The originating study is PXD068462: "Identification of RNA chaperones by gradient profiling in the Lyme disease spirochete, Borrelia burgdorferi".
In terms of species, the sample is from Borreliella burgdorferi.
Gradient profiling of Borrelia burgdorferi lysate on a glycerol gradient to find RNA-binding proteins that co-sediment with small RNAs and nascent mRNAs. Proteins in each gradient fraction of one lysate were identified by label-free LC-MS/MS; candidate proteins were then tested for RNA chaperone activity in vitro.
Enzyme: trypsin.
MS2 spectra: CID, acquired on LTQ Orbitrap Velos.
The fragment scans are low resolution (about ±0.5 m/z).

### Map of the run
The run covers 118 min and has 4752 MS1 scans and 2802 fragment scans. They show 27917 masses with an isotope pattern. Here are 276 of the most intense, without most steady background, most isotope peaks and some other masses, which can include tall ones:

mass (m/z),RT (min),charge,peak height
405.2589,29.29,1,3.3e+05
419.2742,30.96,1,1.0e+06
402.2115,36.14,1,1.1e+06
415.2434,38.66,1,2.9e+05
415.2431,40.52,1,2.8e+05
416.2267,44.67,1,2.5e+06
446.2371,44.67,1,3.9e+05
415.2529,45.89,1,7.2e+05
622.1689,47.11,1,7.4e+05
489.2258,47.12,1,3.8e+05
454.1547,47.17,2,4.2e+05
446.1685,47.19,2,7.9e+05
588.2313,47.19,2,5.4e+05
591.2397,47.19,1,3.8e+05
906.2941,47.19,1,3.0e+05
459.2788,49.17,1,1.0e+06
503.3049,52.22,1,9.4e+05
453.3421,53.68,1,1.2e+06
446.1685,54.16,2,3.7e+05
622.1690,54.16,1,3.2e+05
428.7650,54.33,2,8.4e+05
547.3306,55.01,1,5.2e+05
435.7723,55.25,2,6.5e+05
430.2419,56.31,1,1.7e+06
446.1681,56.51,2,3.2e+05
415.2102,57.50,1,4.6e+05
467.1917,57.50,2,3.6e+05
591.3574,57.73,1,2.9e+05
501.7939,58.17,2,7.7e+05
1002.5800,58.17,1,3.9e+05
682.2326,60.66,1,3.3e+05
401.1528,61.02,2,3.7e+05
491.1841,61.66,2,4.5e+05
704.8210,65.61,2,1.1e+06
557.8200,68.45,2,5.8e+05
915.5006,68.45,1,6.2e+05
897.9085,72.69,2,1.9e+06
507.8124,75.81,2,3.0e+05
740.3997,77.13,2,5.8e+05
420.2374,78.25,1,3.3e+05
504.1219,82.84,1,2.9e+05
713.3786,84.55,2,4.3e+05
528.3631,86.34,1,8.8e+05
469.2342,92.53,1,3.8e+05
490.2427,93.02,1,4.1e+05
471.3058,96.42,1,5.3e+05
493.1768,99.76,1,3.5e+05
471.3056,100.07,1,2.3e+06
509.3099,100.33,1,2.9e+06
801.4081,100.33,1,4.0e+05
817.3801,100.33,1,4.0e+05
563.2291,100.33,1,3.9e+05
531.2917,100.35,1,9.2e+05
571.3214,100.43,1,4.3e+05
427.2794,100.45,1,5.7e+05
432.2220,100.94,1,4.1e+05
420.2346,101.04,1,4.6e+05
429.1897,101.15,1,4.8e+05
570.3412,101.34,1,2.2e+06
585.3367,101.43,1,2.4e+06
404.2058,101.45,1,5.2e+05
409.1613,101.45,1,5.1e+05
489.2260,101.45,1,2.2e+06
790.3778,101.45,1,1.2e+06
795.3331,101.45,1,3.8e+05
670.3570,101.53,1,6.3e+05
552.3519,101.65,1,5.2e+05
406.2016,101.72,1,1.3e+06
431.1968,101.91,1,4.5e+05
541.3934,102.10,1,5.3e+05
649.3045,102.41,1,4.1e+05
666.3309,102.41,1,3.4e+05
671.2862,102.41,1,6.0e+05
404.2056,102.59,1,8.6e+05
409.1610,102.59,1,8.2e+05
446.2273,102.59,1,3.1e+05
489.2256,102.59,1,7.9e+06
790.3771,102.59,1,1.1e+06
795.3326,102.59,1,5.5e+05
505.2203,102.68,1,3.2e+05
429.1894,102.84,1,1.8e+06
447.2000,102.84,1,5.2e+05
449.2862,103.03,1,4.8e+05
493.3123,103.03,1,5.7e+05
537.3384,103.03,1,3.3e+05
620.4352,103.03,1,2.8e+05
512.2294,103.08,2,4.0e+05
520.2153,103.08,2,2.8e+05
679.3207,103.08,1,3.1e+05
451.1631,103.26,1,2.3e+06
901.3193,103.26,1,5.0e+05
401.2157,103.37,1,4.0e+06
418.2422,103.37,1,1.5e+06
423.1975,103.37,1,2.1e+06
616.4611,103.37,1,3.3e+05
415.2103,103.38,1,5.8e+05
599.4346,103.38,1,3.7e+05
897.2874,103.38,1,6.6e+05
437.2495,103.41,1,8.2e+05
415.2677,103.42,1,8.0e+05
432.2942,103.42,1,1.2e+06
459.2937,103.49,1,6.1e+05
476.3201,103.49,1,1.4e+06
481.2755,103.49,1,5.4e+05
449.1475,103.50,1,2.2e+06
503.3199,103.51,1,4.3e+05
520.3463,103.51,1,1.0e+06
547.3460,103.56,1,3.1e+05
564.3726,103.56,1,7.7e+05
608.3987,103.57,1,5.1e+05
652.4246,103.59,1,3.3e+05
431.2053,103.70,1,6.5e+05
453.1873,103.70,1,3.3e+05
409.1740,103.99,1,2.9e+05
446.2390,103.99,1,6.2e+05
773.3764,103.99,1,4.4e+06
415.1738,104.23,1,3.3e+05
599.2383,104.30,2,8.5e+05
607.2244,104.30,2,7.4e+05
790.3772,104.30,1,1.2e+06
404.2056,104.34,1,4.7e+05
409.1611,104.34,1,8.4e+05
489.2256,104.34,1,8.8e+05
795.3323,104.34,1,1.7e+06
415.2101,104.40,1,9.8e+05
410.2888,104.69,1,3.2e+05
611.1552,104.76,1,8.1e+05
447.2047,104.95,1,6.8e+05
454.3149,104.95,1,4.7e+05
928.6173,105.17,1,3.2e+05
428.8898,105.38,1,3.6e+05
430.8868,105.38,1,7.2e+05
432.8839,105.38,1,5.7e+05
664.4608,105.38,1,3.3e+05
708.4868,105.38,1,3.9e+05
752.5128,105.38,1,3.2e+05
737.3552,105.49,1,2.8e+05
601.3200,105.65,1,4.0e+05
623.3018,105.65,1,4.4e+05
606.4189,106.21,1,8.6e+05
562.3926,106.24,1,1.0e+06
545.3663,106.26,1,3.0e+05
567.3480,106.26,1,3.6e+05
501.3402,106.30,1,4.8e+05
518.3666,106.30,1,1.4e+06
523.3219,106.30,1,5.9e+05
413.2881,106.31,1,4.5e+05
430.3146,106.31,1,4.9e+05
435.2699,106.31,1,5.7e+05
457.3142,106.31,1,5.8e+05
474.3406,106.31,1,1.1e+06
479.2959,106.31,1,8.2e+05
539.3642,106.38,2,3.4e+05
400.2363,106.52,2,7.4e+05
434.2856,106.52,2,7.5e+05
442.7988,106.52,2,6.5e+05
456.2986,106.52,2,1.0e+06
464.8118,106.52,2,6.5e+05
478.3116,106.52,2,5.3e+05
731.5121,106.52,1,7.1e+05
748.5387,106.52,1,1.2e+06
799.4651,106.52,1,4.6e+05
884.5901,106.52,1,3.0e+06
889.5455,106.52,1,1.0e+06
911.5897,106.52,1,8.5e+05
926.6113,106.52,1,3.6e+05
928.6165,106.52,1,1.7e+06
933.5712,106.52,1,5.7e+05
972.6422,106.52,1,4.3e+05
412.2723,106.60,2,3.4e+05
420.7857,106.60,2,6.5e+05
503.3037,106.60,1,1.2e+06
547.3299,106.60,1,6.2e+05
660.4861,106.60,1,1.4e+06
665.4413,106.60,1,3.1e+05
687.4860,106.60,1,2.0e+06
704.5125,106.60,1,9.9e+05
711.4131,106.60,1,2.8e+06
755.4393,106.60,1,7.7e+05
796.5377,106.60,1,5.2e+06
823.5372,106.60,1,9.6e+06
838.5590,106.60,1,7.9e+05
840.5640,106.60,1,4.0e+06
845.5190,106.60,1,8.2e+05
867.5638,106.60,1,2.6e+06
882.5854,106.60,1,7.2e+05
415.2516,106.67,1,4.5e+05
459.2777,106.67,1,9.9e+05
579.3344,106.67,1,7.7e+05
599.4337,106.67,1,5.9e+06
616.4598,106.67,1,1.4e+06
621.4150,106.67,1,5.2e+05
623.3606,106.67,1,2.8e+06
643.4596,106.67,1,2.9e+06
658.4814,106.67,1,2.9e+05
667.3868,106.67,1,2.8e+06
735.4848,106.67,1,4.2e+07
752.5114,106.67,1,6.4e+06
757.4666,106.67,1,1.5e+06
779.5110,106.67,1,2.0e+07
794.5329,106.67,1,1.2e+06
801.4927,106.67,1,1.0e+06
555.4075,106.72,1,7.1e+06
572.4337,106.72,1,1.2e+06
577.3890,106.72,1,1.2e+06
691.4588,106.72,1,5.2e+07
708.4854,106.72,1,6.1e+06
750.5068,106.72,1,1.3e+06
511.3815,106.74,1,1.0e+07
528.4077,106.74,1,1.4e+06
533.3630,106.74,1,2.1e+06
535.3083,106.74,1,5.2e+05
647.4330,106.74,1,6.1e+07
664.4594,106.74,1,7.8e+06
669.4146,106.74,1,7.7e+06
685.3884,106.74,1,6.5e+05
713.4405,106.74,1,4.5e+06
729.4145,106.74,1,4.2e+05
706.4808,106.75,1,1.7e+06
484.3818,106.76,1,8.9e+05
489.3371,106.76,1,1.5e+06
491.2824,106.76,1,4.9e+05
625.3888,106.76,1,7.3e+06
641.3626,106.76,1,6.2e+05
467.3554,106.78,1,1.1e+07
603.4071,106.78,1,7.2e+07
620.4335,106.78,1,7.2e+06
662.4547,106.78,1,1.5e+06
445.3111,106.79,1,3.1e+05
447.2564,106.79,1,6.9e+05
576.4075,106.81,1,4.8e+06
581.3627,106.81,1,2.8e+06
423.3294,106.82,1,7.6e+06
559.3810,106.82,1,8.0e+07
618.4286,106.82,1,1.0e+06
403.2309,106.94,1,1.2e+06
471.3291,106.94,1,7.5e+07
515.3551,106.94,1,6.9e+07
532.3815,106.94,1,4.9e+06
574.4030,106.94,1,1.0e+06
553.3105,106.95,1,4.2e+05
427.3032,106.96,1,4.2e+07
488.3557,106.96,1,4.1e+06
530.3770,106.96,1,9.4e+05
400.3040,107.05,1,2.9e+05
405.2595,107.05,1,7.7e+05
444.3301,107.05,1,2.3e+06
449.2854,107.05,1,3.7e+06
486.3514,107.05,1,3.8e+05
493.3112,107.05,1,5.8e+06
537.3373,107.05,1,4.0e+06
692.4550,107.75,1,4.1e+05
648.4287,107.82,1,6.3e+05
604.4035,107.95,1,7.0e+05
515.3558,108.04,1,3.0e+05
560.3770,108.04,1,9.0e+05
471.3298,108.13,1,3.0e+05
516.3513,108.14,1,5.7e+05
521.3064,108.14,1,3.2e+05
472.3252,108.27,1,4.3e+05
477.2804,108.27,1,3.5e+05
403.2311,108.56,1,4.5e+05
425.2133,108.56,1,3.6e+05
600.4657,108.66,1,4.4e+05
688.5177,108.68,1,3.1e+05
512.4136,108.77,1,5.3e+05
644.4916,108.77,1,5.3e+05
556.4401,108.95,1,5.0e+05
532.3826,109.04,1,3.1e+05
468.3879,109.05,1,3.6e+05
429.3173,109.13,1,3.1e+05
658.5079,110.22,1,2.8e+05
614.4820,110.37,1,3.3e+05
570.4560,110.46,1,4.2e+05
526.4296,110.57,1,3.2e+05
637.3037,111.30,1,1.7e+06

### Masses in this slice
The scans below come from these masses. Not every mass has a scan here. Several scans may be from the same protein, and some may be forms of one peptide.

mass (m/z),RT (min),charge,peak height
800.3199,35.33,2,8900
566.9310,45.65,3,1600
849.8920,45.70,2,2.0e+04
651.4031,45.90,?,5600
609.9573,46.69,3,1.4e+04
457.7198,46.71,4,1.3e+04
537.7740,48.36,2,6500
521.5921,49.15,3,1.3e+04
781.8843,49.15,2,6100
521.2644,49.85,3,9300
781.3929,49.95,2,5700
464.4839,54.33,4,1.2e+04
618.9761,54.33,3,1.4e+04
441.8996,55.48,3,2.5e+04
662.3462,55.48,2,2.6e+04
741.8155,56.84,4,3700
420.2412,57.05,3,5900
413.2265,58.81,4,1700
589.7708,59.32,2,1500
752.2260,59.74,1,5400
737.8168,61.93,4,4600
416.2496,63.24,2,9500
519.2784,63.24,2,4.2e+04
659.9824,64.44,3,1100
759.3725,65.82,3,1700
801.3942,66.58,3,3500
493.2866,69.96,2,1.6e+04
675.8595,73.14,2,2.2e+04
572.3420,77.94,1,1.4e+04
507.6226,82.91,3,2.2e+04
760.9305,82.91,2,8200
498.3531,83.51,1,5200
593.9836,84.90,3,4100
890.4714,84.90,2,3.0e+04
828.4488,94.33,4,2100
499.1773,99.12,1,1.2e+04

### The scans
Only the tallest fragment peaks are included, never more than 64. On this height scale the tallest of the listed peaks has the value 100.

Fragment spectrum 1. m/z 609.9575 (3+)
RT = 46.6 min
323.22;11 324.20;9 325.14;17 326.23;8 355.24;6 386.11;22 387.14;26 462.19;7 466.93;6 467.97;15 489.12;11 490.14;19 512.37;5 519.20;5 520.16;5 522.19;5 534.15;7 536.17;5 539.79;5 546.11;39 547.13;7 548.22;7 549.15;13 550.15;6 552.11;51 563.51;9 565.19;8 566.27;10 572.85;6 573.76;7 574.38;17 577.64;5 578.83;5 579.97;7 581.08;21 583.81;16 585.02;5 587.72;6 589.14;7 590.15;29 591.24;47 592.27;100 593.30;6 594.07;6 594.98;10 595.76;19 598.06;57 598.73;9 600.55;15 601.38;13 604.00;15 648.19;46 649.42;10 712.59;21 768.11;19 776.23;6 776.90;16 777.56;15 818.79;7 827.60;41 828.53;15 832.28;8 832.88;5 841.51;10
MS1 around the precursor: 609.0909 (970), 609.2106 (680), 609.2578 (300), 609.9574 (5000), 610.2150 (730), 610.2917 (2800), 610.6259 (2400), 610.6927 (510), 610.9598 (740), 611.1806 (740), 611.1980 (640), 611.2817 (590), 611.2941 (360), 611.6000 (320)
Peak identities: 591.24 [y5]; 648.19 [y6 +G]; 776.23 [y7 +K]; 583.81 [y10(2+) +FNE]; 712.59 [y12(2+) +EK]; 827.60 [y14(2+) +TE]; 552.11 [y14(3+)]; 534.15 [b5]; 841.51 [b15(2+)]; 387.14 [b4-18]; 776.90 [y13(2+) or b14(2+)]; 604.00 [prec-18(3+)]
Peptide candidates:
#1 SSTEEKFNEKGEVSEK (99%)

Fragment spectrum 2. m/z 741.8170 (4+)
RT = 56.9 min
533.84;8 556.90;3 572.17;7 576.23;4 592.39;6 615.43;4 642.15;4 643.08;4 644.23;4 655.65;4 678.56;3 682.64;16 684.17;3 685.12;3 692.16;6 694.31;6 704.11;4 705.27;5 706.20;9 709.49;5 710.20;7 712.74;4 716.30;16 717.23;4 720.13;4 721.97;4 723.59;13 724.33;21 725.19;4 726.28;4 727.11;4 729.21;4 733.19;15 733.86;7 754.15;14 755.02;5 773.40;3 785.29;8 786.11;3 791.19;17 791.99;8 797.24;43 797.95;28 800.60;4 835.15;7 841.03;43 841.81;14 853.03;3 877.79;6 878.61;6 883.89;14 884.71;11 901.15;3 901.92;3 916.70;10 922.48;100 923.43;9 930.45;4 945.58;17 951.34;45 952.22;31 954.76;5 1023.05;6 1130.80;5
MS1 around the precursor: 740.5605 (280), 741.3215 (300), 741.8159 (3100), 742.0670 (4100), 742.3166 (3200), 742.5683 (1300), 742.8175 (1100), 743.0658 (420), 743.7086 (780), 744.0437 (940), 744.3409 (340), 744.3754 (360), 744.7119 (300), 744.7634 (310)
Peak identities: 533.84 [y14(3+)]; 1023.05 [y18(2+)]; 682.64 [y18(3+)]; 716.30 [y19(3+) +T]; 754.15 [y20(3+) +N]; 797.24 [y21(3+) +E]; 883.89 [y23(3+) +EM]; 951.34 [y25(3+) +SD]; 576.23 [b5]; 705.27 [b6 +E]; 841.03 [b15(2+) or y22(3+)]
Peptide candidates:
#1 ISDEMENTSDEDSKVTAPM(+15.99)TDKDMMK (35%)
#2 ISDEMENTSDEDSKVTAPMTDKDM(+15.99)MK (35%)
#3 ISDEMENTSDEDSKVTAPMTDKDMM(+15.99)K (30%)

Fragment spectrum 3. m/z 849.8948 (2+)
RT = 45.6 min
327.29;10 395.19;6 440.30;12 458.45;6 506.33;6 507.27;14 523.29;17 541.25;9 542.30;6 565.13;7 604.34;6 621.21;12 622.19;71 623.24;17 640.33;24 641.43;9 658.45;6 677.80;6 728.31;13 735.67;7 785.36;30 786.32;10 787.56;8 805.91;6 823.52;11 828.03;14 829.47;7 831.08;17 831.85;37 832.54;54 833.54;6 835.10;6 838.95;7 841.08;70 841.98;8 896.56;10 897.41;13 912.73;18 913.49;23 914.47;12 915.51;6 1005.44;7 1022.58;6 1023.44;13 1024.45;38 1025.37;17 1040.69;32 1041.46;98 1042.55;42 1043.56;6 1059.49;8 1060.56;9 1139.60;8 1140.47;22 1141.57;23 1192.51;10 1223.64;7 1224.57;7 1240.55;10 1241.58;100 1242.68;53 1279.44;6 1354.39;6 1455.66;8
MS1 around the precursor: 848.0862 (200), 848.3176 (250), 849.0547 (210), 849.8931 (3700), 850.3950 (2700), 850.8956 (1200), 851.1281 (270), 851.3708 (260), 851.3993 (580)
Peak identities: 507.27 [y5]; 622.19 [y6 +N(+0.98)]; 785.36 [y7 +Y]; 913.49 [y8 +Q]; 1041.46 [y9 +Q]; 1140.47 [y10 +V]; 1241.58 [y11 +T]; 621.21 [y11(2+)]; 677.80 [y12(2+) +I]; 1455.66 [y13 +T]; 728.31 [y13(2+)]; 658.45 [b6]; 1192.51 [b10]; 604.34 [y6-18]; 1023.44 [y9-18]; 1024.45 [y9-17]; 1223.64 [y11-18]; 327.29 [b3-18]; 440.30 [b4-18]; 541.25 [b5-18]; 640.33 [b6-18]; 896.56 [b8-18]; 897.41 [b8-17]; 1059.49 [b9-18]; 1060.56 [b9-17]; 841.08 [prec-18(2+)]; 623.24 [y6+i]; 1025.37 [y9-17+i]; 1042.55 [y9+i]; 1242.68 [y11+i]
Peptide candidates:
#1 ENTITVQQYN(+0.98)SN(+0.98)GTK (98%)

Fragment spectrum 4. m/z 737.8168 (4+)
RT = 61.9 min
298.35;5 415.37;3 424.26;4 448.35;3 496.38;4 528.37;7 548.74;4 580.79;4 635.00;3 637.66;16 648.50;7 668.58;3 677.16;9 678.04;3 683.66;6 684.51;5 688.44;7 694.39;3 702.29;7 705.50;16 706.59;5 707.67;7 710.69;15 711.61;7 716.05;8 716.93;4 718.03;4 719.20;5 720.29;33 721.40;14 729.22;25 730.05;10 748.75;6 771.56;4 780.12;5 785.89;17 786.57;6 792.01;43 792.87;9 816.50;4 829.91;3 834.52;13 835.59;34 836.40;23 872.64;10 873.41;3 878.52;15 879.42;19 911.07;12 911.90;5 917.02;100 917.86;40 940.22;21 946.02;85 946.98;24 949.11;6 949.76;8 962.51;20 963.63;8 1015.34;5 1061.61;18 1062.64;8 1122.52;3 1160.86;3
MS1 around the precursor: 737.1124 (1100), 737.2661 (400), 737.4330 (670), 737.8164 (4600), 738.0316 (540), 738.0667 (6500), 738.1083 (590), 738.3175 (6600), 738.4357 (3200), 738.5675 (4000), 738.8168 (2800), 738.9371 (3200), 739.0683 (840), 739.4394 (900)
Peak identities: 710.69 [y19(3+)]; 835.59 [y22(3+) +MEN]; 878.52 [y23(3+) +E]; 917.02 [y24(3+) +D]; 946.02 [y25(3+) +S]; 705.50 [b6]; 962.51 [y17-18(2+)]; 677.16 [y18(3+) or a6]; 792.01 [y14(2+) or y21(3+)]; 706.59 [b6+i]
Peptide candidates:
#1 ISDEMENTSDEDSKVTAPMTDKDMMK (99%)

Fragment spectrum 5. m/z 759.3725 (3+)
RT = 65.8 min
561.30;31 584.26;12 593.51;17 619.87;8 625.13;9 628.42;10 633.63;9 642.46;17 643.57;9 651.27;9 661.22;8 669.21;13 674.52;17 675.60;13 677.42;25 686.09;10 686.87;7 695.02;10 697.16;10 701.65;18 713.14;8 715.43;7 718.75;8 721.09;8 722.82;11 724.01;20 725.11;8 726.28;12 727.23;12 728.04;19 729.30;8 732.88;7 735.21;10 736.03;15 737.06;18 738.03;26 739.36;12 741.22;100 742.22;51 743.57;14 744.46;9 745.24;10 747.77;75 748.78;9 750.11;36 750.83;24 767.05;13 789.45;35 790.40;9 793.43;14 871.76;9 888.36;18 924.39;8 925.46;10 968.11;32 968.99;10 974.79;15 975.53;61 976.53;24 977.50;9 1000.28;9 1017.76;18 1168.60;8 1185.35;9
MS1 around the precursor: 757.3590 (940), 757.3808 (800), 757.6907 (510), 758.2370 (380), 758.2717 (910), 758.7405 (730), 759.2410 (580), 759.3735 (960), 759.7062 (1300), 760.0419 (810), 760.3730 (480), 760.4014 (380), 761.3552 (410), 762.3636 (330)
Peak identities: 561.30 [y5]; 674.52 [y6 +L]; 789.45 [y7 +D]; 888.36 [y8 +V]; 975.53 [y9 +S]; 767.05 [y14(2+)]; 924.39 [y17(2+) +SLD]; 968.11 [y18(2+) +S]; 1017.76 [y19(2+) +V]; 651.27 [b12(2+)]; 695.02 [b13(2+) +S]; 1000.28 [b19(2+)]; 790.40 [y7+i]; 976.53 [y9+i]
Peptide candidates:
#1 QNVSSLDEKNSVSVDLPGEMK (99%)

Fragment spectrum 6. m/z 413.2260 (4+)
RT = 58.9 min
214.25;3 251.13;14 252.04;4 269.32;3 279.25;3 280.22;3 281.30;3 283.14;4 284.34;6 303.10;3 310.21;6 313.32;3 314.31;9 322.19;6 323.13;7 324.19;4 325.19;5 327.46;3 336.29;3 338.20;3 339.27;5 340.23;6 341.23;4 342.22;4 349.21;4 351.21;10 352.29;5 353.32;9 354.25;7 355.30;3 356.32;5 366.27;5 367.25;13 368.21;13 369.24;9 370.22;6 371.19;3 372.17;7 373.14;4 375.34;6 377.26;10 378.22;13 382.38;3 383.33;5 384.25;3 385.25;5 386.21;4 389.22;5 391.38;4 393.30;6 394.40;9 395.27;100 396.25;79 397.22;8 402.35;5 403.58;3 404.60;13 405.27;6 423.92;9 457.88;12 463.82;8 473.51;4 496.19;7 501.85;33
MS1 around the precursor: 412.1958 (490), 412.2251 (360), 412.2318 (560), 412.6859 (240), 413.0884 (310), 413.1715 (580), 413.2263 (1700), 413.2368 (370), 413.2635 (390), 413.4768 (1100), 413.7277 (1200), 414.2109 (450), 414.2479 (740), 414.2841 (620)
Peak identities: 389.22 [y3 +ITR]; 423.92 [y7(2+)]; 463.82 [y12(3+)]; 501.85 [y13(3+) or b9-18(2+)]
Peptide candidates:
#1 FNEKGEVSEKIITR (75%)
#2 FNEKGEVSEKILTR (10%)
#3 anything else (15%)

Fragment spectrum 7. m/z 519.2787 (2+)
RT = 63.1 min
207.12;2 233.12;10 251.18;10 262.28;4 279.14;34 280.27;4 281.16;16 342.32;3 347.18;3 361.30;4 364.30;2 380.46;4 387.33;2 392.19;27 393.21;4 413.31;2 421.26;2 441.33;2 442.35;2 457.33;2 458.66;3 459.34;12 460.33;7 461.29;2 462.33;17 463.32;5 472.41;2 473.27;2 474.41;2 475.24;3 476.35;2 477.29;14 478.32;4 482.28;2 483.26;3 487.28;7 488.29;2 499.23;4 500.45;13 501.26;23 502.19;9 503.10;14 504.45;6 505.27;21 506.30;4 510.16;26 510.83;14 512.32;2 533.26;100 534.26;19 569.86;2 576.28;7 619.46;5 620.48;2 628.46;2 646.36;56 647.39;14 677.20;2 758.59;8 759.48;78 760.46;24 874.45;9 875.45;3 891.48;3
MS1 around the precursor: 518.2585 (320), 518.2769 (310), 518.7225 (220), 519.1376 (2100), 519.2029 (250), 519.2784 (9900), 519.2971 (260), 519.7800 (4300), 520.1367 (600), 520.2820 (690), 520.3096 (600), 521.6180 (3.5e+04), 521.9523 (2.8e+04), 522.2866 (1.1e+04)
Peak identities: 262.28 [y2 +DK]; 361.30 [y3 +V]; 462.33 [y4 +T]; 533.26 [y5 +A]; 646.36 [y6 +I]; 759.48 [y7 +L]; 874.45 [y8 +D]; 279.14 [b2 +YD]; 392.19 [b3 +L]; 505.27 [b4 +I]; 576.28 [b5 +A]; 891.48 [b8 +TVD]; 487.28 [b4-18]; 251.18 [a2]; 477.29 [a4]; 510.16 [prec-18(2+)]; 393.21 [b3+i]; 463.32 [y4+i]; 488.29 [b4-18+i]; 506.30 [b4+i]; 534.26 [y5+i]; 647.39 [y6+i]; 760.46 [y7+i]; 875.45 [y8+i]
Peptide candidates:
#1 YDLIATVDK (99%)

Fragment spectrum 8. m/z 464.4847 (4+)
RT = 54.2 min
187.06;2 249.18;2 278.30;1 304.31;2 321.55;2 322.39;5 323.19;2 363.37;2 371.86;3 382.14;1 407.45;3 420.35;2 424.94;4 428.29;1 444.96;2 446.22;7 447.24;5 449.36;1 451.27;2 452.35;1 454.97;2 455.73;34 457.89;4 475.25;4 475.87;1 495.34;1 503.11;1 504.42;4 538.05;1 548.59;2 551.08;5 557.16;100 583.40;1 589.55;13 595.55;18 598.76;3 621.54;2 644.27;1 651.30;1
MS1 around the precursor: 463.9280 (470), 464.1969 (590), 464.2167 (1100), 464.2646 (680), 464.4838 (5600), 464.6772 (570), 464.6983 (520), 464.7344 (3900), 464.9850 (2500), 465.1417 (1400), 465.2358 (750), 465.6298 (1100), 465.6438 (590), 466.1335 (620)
Peak identities: 424.94 [y9(2+)]; 475.25 [y10(2+) +T]; 595.55 [y17(3+)]; 187.06 [b2 +AD]; 589.55 [b11(2+)]; 557.16 [y11(2+) or y16(3+)]
Peptide candidates:
#1 ADGTRLEYTGIKSDGSGK (99%)

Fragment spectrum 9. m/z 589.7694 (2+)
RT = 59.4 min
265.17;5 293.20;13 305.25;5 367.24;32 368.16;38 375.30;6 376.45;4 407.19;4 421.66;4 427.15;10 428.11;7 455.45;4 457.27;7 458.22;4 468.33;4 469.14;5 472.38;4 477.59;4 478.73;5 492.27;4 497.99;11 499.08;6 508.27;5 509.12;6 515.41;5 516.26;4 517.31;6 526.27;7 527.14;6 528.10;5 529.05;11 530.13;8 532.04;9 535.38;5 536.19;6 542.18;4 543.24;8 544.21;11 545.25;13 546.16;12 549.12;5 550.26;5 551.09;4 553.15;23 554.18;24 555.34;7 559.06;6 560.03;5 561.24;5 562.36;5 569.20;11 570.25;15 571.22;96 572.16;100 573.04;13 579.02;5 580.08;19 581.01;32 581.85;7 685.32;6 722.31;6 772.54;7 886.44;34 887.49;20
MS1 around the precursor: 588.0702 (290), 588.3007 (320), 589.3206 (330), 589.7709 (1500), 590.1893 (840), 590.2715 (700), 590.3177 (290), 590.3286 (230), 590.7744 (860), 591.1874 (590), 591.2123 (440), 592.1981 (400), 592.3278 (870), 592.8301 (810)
Peak identities: 457.27 [y3 +FYK]; 572.16 [y4 +D]; 685.32 [y5 +I]; 772.54 [y6 +S]; 886.44 [y7 +N]; 293.20 [b2 +YE]; 407.19 [b3 +N]; 722.31 [b6 +SID]; 265.17 [a2]; 581.01 [prec-18(2+)]; 573.04 [y4+i]; 887.49 [y7+i]
Peptide candidates:
#1 YENSIDFYK (99%)

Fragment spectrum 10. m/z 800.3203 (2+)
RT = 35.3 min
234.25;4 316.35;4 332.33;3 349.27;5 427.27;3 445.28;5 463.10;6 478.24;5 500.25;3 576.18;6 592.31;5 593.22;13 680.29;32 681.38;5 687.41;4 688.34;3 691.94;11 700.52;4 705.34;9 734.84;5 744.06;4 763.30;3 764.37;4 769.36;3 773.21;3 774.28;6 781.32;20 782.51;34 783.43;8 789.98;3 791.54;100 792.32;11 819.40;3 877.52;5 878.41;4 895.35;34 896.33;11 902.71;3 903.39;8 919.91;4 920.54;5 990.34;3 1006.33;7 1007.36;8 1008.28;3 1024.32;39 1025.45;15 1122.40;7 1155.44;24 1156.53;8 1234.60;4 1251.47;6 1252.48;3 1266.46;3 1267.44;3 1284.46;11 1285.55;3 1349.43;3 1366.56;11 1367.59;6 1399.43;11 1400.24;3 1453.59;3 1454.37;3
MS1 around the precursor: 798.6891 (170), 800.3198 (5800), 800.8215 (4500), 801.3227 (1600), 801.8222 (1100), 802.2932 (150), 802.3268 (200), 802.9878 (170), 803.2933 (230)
Peak identities: 234.25 [y2 +SK]; 349.27 [y3 +D]; 478.24 [y4 +E]; 593.22 [y5 +D]; 680.29 [y6 +S]; 781.32 [y7 +T]; 895.35 [y8 +N]; 1024.32 [y9 +E]; 1155.44 [y10 +M]; 1284.46 [y11 +E]; 1399.43 [y12 +D]; 445.28 [b4]; 705.34 [b6 +ME]; 819.40 [b7 +N]; 1122.40 [b10 +TSD]; 1251.47 [b11 +E]; 1366.56 [b12 +D]; 1453.59 [b13 +S]; 763.30 [y7-18]; 764.37 [y7-17]; 1006.33 [y9-18]; 1266.46 [y11-18]; 427.27 [b4-18]; 903.39 [b8-17]; 990.34 [b9-17]; 1349.43 [b12-17]; 791.54 [prec-18(2+)]; 681.38 [y6+i]; 896.33 [y8+i]; 1025.45 [y9+i]; 1156.53 [y10+i]; 1252.48 [b11+i]; 1285.55 [y11+i]; 1367.59 [b12+i]; 1400.24 [y12+i]
Peptide candidates:
#1 ISDEMENTSDEDSK (99%)

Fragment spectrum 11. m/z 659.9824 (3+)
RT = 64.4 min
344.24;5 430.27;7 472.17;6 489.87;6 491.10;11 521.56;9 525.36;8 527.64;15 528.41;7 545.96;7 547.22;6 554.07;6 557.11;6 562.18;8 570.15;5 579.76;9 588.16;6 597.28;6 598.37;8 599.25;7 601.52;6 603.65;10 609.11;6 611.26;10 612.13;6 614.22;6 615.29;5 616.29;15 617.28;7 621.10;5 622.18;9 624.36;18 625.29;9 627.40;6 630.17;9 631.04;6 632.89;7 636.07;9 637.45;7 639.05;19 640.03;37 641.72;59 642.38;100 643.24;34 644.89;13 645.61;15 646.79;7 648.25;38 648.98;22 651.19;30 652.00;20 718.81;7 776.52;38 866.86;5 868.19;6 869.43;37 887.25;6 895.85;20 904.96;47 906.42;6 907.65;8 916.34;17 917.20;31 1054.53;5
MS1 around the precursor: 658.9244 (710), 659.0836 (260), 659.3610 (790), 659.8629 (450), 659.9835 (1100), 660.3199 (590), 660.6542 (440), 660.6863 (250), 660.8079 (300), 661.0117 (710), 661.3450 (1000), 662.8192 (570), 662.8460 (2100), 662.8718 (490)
Peak identities: no assignments
Peptide candidates: not identified

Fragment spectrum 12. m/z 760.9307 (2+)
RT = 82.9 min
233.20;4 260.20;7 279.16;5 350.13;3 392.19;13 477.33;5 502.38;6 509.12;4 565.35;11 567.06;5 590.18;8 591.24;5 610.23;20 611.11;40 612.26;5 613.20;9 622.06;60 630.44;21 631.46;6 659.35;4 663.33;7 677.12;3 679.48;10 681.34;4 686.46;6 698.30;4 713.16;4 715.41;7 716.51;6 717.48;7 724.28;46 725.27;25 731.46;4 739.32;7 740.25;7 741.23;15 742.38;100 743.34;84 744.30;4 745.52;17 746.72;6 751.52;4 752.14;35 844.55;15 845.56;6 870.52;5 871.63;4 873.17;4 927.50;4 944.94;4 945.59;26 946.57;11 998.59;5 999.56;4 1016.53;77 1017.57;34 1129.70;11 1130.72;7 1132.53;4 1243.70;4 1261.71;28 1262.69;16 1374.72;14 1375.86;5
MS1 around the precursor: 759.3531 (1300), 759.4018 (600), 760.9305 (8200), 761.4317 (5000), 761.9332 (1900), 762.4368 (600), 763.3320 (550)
Against scan 7, the neutral mass is about 483.30 Da heavier. The peaks in common include that scan's b2 and b3. Moved by the same mass: that scan's b8 to 1374.72 (b12 here), y2 to 745.52 (y6 here), y3 to 844.55 (y7 here), y4 to 945.59 (y8 here), y5 to 1016.53 (y9 here).
Peak identities: 260.20 [y2 +LK]; 502.38 [y4 +LE]; 630.44 [y5 +K]; 745.52 [y6 +D]; 844.55 [y7 +V]; 945.59 [y8 +T]; 1016.53 [y9 +A]; 1129.70 [y10 +I]; 565.35 [y10(2+)]; 622.06 [y11(2+) +L]; 679.48 [y12(2+) +D]; 279.16 [b2 +YD]; 392.19 [b3 +L]; 1132.53 [b10]; 1261.71 [b11 +E]; 1374.72 [b12 +L]; 927.50 [y8-18]; 998.59 [y9-18]; 659.35 [b6-18]; 1243.70 [b11-18]; 477.33 [a4]; 752.14 [prec-18(2+)]; 631.46 [y5+i]; 845.56 [y7+i]; 946.57 [y8+i]; 1017.57 [y9+i]; 1130.72 [y10+i]; 1262.69 [b11+i]; 1375.86 [b12+i]
Peptide candidates:
#1 YDLIATVDKLELK (99%)

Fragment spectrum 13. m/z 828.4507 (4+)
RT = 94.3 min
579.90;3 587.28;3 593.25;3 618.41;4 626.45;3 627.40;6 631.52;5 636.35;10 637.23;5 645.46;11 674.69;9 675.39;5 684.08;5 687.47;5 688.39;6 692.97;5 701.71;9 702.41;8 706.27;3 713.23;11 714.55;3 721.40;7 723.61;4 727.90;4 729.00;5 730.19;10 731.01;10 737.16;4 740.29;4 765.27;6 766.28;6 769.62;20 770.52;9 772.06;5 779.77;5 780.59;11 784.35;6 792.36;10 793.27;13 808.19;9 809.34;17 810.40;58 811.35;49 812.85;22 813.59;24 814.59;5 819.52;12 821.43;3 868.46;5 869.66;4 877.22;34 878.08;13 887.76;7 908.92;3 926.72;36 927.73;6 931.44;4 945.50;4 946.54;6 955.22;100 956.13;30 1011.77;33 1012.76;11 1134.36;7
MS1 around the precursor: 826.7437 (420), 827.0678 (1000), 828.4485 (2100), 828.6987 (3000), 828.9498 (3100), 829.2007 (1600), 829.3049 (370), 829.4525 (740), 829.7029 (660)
Peak identities: 740.29 [y7]; 713.23 [y13(2+)]; 769.62 [y14(2+) +L]; 812.85 [y15(2+) +S]; 877.22 [y16(2+) +Q]; 926.72 [y17(2+) +V]; 955.22 [y18(2+) +G]; 1011.77 [y19(2+) +I]; 688.39 [b6]; 931.44 [b8 +QD]; 645.46 [b12(2+)]
Peptide candidates:
#1 VDTDKEQDISSAIGVQSLPTILFIPVDGKPK (90%)

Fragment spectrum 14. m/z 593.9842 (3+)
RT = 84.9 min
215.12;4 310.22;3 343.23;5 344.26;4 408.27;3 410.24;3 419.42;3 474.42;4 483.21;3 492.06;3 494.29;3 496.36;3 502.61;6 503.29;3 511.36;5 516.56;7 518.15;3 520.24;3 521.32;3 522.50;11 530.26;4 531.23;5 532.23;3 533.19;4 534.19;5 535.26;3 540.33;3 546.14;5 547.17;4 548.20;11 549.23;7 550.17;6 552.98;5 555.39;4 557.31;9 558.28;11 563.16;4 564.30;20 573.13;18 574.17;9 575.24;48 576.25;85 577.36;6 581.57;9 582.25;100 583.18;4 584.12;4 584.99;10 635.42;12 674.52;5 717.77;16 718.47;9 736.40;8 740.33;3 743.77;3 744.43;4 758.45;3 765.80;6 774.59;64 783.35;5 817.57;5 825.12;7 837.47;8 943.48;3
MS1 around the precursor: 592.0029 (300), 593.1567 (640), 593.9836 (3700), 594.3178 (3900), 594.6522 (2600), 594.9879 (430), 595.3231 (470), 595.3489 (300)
Peak identities: 522.50 [y4]; 635.42 [y5 +L]; 736.40 [y6 +T]; 837.47 [y7 +T]; 215.12 [b2 +LT]; 530.26 [b5 +ISD]; 758.45 [b7 +DL]; 943.48 [b9 +GQ]; 573.13 [b11(2+) +TT]; 774.59 [y14-18(2+)]; 310.22 [b3-18]; 564.30 [b11-18(2+)]; 718.47 [y6-18 or y13-17(2+)]
Peptide candidates:
#1 LTISDDLGQTTLEVFK (99%)

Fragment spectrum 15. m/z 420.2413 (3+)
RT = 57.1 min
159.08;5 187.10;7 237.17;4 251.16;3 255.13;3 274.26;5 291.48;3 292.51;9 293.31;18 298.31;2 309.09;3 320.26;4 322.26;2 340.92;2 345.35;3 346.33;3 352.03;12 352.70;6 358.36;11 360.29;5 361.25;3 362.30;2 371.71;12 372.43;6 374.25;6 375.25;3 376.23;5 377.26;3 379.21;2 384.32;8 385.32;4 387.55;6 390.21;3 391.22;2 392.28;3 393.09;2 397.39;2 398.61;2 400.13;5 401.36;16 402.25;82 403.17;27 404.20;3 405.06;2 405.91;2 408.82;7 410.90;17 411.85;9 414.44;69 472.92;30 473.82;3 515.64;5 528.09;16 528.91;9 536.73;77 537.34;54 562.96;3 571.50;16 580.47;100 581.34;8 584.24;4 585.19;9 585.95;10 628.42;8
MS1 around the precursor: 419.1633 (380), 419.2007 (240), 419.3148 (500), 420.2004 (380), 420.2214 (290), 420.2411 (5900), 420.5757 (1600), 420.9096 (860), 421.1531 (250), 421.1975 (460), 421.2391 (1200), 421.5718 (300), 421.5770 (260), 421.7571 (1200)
Peak identities: 345.35 [y3 +IGR]; 371.71 [y7(2+)]; 472.92 [y9(2+) +SD]; 536.73 [y10(2+) +Q]; 358.36 [y10(3+)]; 580.47 [y11(2+) +S]; 187.10 [b2 +VS]; 402.25 [b4 +QS]; 401.36 [b8(2+)]; 571.50 [y11-18(2+)]; 414.44 [prec-18(3+)]; 403.17 [b4+i]
Peptide candidates:
#1 VSQSDVGKIIGR (98%)

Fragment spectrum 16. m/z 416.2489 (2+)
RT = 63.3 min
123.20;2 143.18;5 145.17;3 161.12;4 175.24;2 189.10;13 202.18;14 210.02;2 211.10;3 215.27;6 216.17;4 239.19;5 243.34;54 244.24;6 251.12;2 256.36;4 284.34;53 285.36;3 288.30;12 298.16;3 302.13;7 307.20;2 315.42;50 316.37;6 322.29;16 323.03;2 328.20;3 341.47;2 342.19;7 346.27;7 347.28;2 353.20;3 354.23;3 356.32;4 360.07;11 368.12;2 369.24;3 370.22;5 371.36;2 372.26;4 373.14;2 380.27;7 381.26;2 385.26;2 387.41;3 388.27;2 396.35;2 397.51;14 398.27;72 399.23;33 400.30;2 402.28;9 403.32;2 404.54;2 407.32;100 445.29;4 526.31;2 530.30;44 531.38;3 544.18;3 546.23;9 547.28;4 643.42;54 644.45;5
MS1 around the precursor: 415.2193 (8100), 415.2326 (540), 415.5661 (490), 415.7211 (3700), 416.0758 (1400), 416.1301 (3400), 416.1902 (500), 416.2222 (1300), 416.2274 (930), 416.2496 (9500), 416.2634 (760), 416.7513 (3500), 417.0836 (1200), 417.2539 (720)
Peak identities: 288.30 [y2 +LR]; 530.30 [y4 +LE]; 643.42 [y5 +I]; 322.29 [y5(2+)]; 189.10 [b2 +ST]; 302.13 [b3 +I]; 526.31 [b5-18]; 161.12 [a2]; 407.32 [prec-18(2+)]; 531.38 [y4+i]; 644.45 [y5+i]
Peptide candidates:
#1 STILELR (95%)

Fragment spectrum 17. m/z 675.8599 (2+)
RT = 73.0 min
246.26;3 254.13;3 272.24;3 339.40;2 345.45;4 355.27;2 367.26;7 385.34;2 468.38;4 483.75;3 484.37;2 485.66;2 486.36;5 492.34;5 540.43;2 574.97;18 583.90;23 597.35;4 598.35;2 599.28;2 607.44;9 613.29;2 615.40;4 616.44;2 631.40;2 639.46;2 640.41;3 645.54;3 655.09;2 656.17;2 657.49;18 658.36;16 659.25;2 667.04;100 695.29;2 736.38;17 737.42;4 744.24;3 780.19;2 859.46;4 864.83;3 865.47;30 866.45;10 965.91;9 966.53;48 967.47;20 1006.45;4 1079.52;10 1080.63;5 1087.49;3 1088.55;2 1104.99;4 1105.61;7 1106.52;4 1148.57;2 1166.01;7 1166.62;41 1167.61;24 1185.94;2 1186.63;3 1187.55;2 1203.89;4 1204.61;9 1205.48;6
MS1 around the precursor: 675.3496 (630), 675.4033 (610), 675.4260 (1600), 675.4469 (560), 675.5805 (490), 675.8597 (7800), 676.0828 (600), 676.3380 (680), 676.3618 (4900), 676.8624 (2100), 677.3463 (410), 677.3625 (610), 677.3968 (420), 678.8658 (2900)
Peak identities: 246.26 [y2 +VK]; 492.34 [y4 +FV]; 607.44 [y5 +D]; 736.38 [y6 +E]; 865.47 [y7 +E]; 966.53 [y8 +T]; 483.75 [y8(2+)]; 1079.52 [y9 +L]; 1166.62 [y10 +S]; 583.90 [y10(2+)]; 640.41 [y11(2+) +I]; 272.24 [b3 +AIS]; 385.34 [b4 +L]; 486.36 [b5 +T]; 615.40 [b6 +E]; 859.46 [b8 +ED]; 1006.45 [b9 +F]; 1105.61 [b10 +V]; 1204.61 [b11 +V]; 1148.57 [y10-18]; 574.97 [y10-18(2+)]; 254.13 [b3-18]; 367.26 [b4-18]; 468.38 [b5-18]; 597.35 [b6-18]; 1087.49 [b10-18]; 1186.63 [b11-18]; 667.04 [prec-18(2+)]; 616.44 [b6+i]; 737.42 [y6+i]; 866.45 [y7+i]; 967.47 [y8+i]; 1080.63 [y9+i]; 1106.52 [b10+i]; 1167.61 [y10+i]; 1187.55 [b11-18+i]; 1205.48 [b11+i]
Peptide candidates:
#1 AISLTEEDFVVK (99%)

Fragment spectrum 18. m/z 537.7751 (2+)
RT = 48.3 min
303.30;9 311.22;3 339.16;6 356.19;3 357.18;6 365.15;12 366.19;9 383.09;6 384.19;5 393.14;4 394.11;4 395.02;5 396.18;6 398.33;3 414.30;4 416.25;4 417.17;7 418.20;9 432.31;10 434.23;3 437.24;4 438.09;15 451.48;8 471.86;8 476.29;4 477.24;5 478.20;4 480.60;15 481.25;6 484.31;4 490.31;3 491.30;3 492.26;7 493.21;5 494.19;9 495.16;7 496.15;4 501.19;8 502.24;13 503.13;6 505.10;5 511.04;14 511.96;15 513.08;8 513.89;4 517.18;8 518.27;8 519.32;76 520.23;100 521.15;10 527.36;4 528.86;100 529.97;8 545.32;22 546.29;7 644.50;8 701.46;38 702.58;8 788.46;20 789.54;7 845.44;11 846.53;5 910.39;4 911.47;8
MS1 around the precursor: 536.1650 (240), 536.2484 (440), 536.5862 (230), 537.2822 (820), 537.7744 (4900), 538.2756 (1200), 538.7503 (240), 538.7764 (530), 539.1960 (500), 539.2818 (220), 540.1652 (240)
Peak identities: 303.30 [y3 +GVK]; 432.31 [y4 +E]; 545.32 [y5 +L]; 644.50 [y6 +V]; 701.46 [y7 +G]; 788.46 [y8 +S]; 845.44 [y9 +G]; 527.36 [y5-18]; 356.19 [b4-18]; 357.18 [b4-17]; 910.39 [b10-18]; 911.47 [b10-17]; 502.24 [a6]; 528.86 [prec-18(2+)]; 546.29 [y5+i]; 702.58 [y7+i]; 789.54 [y8+i]; 846.53 [y9+i]
Peptide candidates:
#1 NN(+0.98)GSGVLEGVK (95%)

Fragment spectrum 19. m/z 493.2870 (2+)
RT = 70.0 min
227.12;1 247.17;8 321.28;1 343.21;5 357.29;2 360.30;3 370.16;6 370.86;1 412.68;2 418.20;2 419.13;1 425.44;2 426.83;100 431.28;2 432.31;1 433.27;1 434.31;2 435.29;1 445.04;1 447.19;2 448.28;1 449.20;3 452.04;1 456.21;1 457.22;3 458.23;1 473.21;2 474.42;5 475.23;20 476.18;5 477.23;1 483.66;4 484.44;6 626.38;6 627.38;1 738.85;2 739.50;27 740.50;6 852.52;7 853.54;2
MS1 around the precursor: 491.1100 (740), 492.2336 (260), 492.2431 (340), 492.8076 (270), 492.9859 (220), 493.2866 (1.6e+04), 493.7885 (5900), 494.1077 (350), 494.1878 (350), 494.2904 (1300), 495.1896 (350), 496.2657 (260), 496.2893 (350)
Peak identities: 247.17 [y2 +LD]; 360.30 [y3 +I]; 626.38 [b5]; 739.50 [b6 +I]; 852.52 [b7 +L]; 426.83 [b7(2+)]; 343.21 [y3-17]; 484.44 [prec-18(2+)]; 627.38 [b5+i]; 740.50 [b6+i]; 853.54 [b7+i]
Peptide candidates:
#1 RVQLEILD (90%)

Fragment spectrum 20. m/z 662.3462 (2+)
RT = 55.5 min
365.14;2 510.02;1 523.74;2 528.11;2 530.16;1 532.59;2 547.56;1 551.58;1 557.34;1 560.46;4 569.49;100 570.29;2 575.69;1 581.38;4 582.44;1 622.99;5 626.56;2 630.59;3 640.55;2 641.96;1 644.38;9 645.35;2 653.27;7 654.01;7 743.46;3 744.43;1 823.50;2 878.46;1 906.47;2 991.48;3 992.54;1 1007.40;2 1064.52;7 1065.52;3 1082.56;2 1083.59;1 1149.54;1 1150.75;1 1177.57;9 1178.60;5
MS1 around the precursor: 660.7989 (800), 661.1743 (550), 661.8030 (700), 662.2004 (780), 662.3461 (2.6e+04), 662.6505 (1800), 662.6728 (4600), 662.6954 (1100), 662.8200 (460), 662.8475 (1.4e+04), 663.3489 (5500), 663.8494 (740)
Peak identities: 581.38 [y5]; 569.49 [y10(2+)]; 743.46 [b7]; 906.47 [b8 +Y]; 1064.52 [b10 +TG]; 1177.57 [b11 +I]; 560.46 [y10-18(2+)]; 582.44 [y5+i]; 744.43 [b7+i]; 1065.52 [b10+i]; 1178.60 [b11+i]
Peptide candidates:
#1 ADGTRLEYTGIK (99%)

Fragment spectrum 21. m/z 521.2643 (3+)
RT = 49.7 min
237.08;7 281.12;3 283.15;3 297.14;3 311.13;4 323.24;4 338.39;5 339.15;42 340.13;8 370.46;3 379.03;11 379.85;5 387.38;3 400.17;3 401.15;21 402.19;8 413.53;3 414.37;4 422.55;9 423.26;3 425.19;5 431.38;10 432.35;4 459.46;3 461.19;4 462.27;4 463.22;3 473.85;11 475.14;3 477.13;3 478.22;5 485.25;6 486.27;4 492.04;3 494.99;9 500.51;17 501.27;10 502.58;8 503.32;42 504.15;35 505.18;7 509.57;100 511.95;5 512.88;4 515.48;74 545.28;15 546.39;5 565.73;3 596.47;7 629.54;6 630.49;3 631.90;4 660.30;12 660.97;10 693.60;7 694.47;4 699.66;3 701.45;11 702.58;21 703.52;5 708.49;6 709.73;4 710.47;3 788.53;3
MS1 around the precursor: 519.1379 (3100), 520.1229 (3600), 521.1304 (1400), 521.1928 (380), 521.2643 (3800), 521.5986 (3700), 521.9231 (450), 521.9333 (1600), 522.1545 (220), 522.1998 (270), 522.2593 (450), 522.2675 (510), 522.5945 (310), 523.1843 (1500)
Relative to scan 18, the neutral mass is about 487.24 Da heavier. The peaks in common include that scan's y5, y7 and y8.
Peak identities: 545.28 [y5]; 701.45 [y7 +GV]; 788.53 [y8 +S]; 702.58 [y14(2+)]; 502.58 [y15(3+) +T]; 431.38 [b9(2+)]; 509.57 [b11(2+) +GV]; 500.51 [b11-18(2+)]; 515.48 [prec-18(3+)]; 546.39 [y5+i]
Peptide candidates:
#1 GTSDKNNGSGVLEGVK (99%)

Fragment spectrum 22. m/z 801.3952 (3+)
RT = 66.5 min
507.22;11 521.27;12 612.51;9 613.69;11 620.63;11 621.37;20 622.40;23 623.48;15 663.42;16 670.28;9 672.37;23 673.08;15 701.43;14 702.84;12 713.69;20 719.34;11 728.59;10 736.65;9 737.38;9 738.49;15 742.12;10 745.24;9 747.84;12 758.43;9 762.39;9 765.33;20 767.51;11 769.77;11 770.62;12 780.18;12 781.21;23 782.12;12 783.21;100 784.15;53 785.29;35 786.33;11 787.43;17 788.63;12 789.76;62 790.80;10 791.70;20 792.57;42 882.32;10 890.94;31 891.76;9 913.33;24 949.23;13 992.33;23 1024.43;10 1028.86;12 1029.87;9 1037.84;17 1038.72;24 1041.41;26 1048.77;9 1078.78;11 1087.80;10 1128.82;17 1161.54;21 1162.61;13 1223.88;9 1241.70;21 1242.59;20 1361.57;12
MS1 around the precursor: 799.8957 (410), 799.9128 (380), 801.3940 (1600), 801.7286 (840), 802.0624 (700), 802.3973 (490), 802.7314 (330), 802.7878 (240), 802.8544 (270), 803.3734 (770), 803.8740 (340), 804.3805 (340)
Compared with scan 3, the neutral mass is about 703.39 Da heavier. Shared peaks include scan 3's y5, y8, y9, y11(2+) and y13(2+).
Peak identities: 507.22 [y5]; 913.33 [y8 +QYN(+0.98)]; 1041.41 [y9 +Q]; 521.27 [y9(2+)]; 621.37 [y11(2+) +TV]; 728.59 [y13(2+) +TI]; 1087.80 [y19(2+)]; 1161.54 [b10]; 890.94 [b15(2+)]; 1024.43 [y9-17]; 672.37 [b12-18(2+)]; 1162.61 [b10+i]
Peptide candidates:
#1 DLVFTKENTITVQQYN(+0.98)SN(+0.98)GTK (90%)
#2 DLVFTKENTITVQQ(+0.98)YNSN(+0.98)GTK (5%)

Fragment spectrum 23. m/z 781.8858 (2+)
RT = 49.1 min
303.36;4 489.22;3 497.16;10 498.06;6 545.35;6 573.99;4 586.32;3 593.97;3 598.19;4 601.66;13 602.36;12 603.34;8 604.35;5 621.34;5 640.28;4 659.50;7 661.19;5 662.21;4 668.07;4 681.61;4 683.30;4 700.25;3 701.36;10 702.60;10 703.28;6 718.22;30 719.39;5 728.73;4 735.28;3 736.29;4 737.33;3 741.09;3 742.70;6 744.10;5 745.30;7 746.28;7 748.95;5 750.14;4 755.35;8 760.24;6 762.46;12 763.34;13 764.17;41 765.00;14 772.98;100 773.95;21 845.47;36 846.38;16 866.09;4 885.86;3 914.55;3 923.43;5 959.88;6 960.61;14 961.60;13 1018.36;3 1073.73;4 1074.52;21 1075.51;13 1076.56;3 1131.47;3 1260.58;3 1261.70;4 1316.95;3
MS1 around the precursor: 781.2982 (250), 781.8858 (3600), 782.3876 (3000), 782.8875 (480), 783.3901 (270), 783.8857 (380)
Against scan 18, this peptide measures about 488.22 Da heavier. Recurring here: scan 18's y3, y5 and y9.
Peak identities: 303.36 [y3 +GVK]; 545.35 [y5 +LE]; 845.47 [y9]; 960.61 [y10 +N(+0.98)]; 1074.52 [y11 +N]; 601.66 [y12(2+) +K]; 489.22 [b5]; 718.22 [b7 +NN(+0.98)]; 1018.36 [b11]; 1131.47 [b12 +L]; 1260.58 [b13 +E]; 586.32 [b6-17]; 700.25 [b7-18]; 701.36 [y7 or b7-17]; 772.98 [prec-18(2+)]; 719.39 [b7+i]; 846.38 [y9+i]; 1075.51 [y11+i]
Peptide candidates:
#1 GTSDKNN(+0.98)GSGVLEGVK (98%)

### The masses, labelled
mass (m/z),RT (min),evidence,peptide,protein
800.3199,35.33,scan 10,ISDEMENTSDEDSK,6.6 kDa lipoprotein (Q57472)
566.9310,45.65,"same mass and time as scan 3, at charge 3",ENTITVQQYN(+0.98)SN(+0.98)GTK,a variant or close relative of ospA
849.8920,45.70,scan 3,ENTITVQQYN(+0.98)SN(+0.98)GTK,a variant or close relative of ospA
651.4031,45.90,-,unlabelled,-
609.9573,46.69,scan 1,SSTEEKFNEKGEVSEK,ospA
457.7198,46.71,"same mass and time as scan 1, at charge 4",SSTEEKFNEKGEVSEK,ospA
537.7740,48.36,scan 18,NN(+0.98)GSGVLEGVK,ospA
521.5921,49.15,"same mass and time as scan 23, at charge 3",GTSDKNN(+0.98)GSGVLEGVK,ospA
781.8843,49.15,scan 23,GTSDKNN(+0.98)GSGVLEGVK,ospA
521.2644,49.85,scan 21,GTSDKNNGSGVLEGVK,ospA
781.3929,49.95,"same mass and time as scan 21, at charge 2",GTSDKNNGSGVLEGVK,ospA
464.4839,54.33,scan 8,ADGTRLEYTGIKSDGSGK,ospA
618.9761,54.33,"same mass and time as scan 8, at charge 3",ADGTRLEYTGIKSDGSGK,ospA
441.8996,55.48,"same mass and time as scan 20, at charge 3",ADGTRLEYTGIK,ospA
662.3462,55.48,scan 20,ADGTRLEYTGIK,ospA
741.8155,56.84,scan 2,ISDEMENTSDEDSKVTAPM(+15.99)TDKDMMK (site uncertain),6.6 kDa lipoprotein (Q57472)
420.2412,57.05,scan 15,VSQSDVGKIIGR,khpA
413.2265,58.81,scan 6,FNEKGEVSEKIITR (I or L uncertain),ospA
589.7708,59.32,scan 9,YENSIDFYK,trxA
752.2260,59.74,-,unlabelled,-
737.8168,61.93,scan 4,ISDEMENTSDEDSKVTAPMTDKDMMK,6.6 kDa lipoprotein (Q57472)
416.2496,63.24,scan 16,STILELR,khpA
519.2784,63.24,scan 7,YDLIATVDK,ospA
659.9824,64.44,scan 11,unlabelled,-
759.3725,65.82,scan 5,QNVSSLDEKNSVSVDLPGEMK,ospA
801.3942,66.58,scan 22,DLVFTKENTITVQQYN(+0.98)SN(+0.98)GTK (site uncertain),a variant or close relative of ospA
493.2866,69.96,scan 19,RVQLEILD,khpA
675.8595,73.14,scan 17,AISLTEEDFVVK,trxA
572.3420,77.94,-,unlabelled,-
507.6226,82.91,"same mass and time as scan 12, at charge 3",YDLIATVDKLELK,ospA
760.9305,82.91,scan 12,YDLIATVDKLELK,ospA
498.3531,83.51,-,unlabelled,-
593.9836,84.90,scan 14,LTISDDLGQTTLEVFK,ospA
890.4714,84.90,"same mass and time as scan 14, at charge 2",LTISDDLGQTTLEVFK,ospA
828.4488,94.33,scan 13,VDTDKEQDISSAIGVQSLPTILFIPVDGKPK,trxA
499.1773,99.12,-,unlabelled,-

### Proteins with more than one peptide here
- Scans 1, 3, 5, 6, 7, 8, 12, 14, 18, 20, 21, 22 and 23: 12 peptides of Outer surface protein A (ospA, P0CL66) or of its close relatives.
- Scans 2, 4 and 10: 2 peptides of 6.6 kDa lipoprotein (Q57472). These scans cover residues 23-48 of its 68 residues.
- Scans 9, 13 and 17: 3 peptides of Thioredoxin (trxA, O51088). These scans cover residues 2-13 and 57-96 of its 117 residues.
- Scans 15, 16 and 19: 3 peptides of RNA-binding protein KhpA (khpA, O51639). These scans cover residues 35-53 and 75-82 of its 82 residues.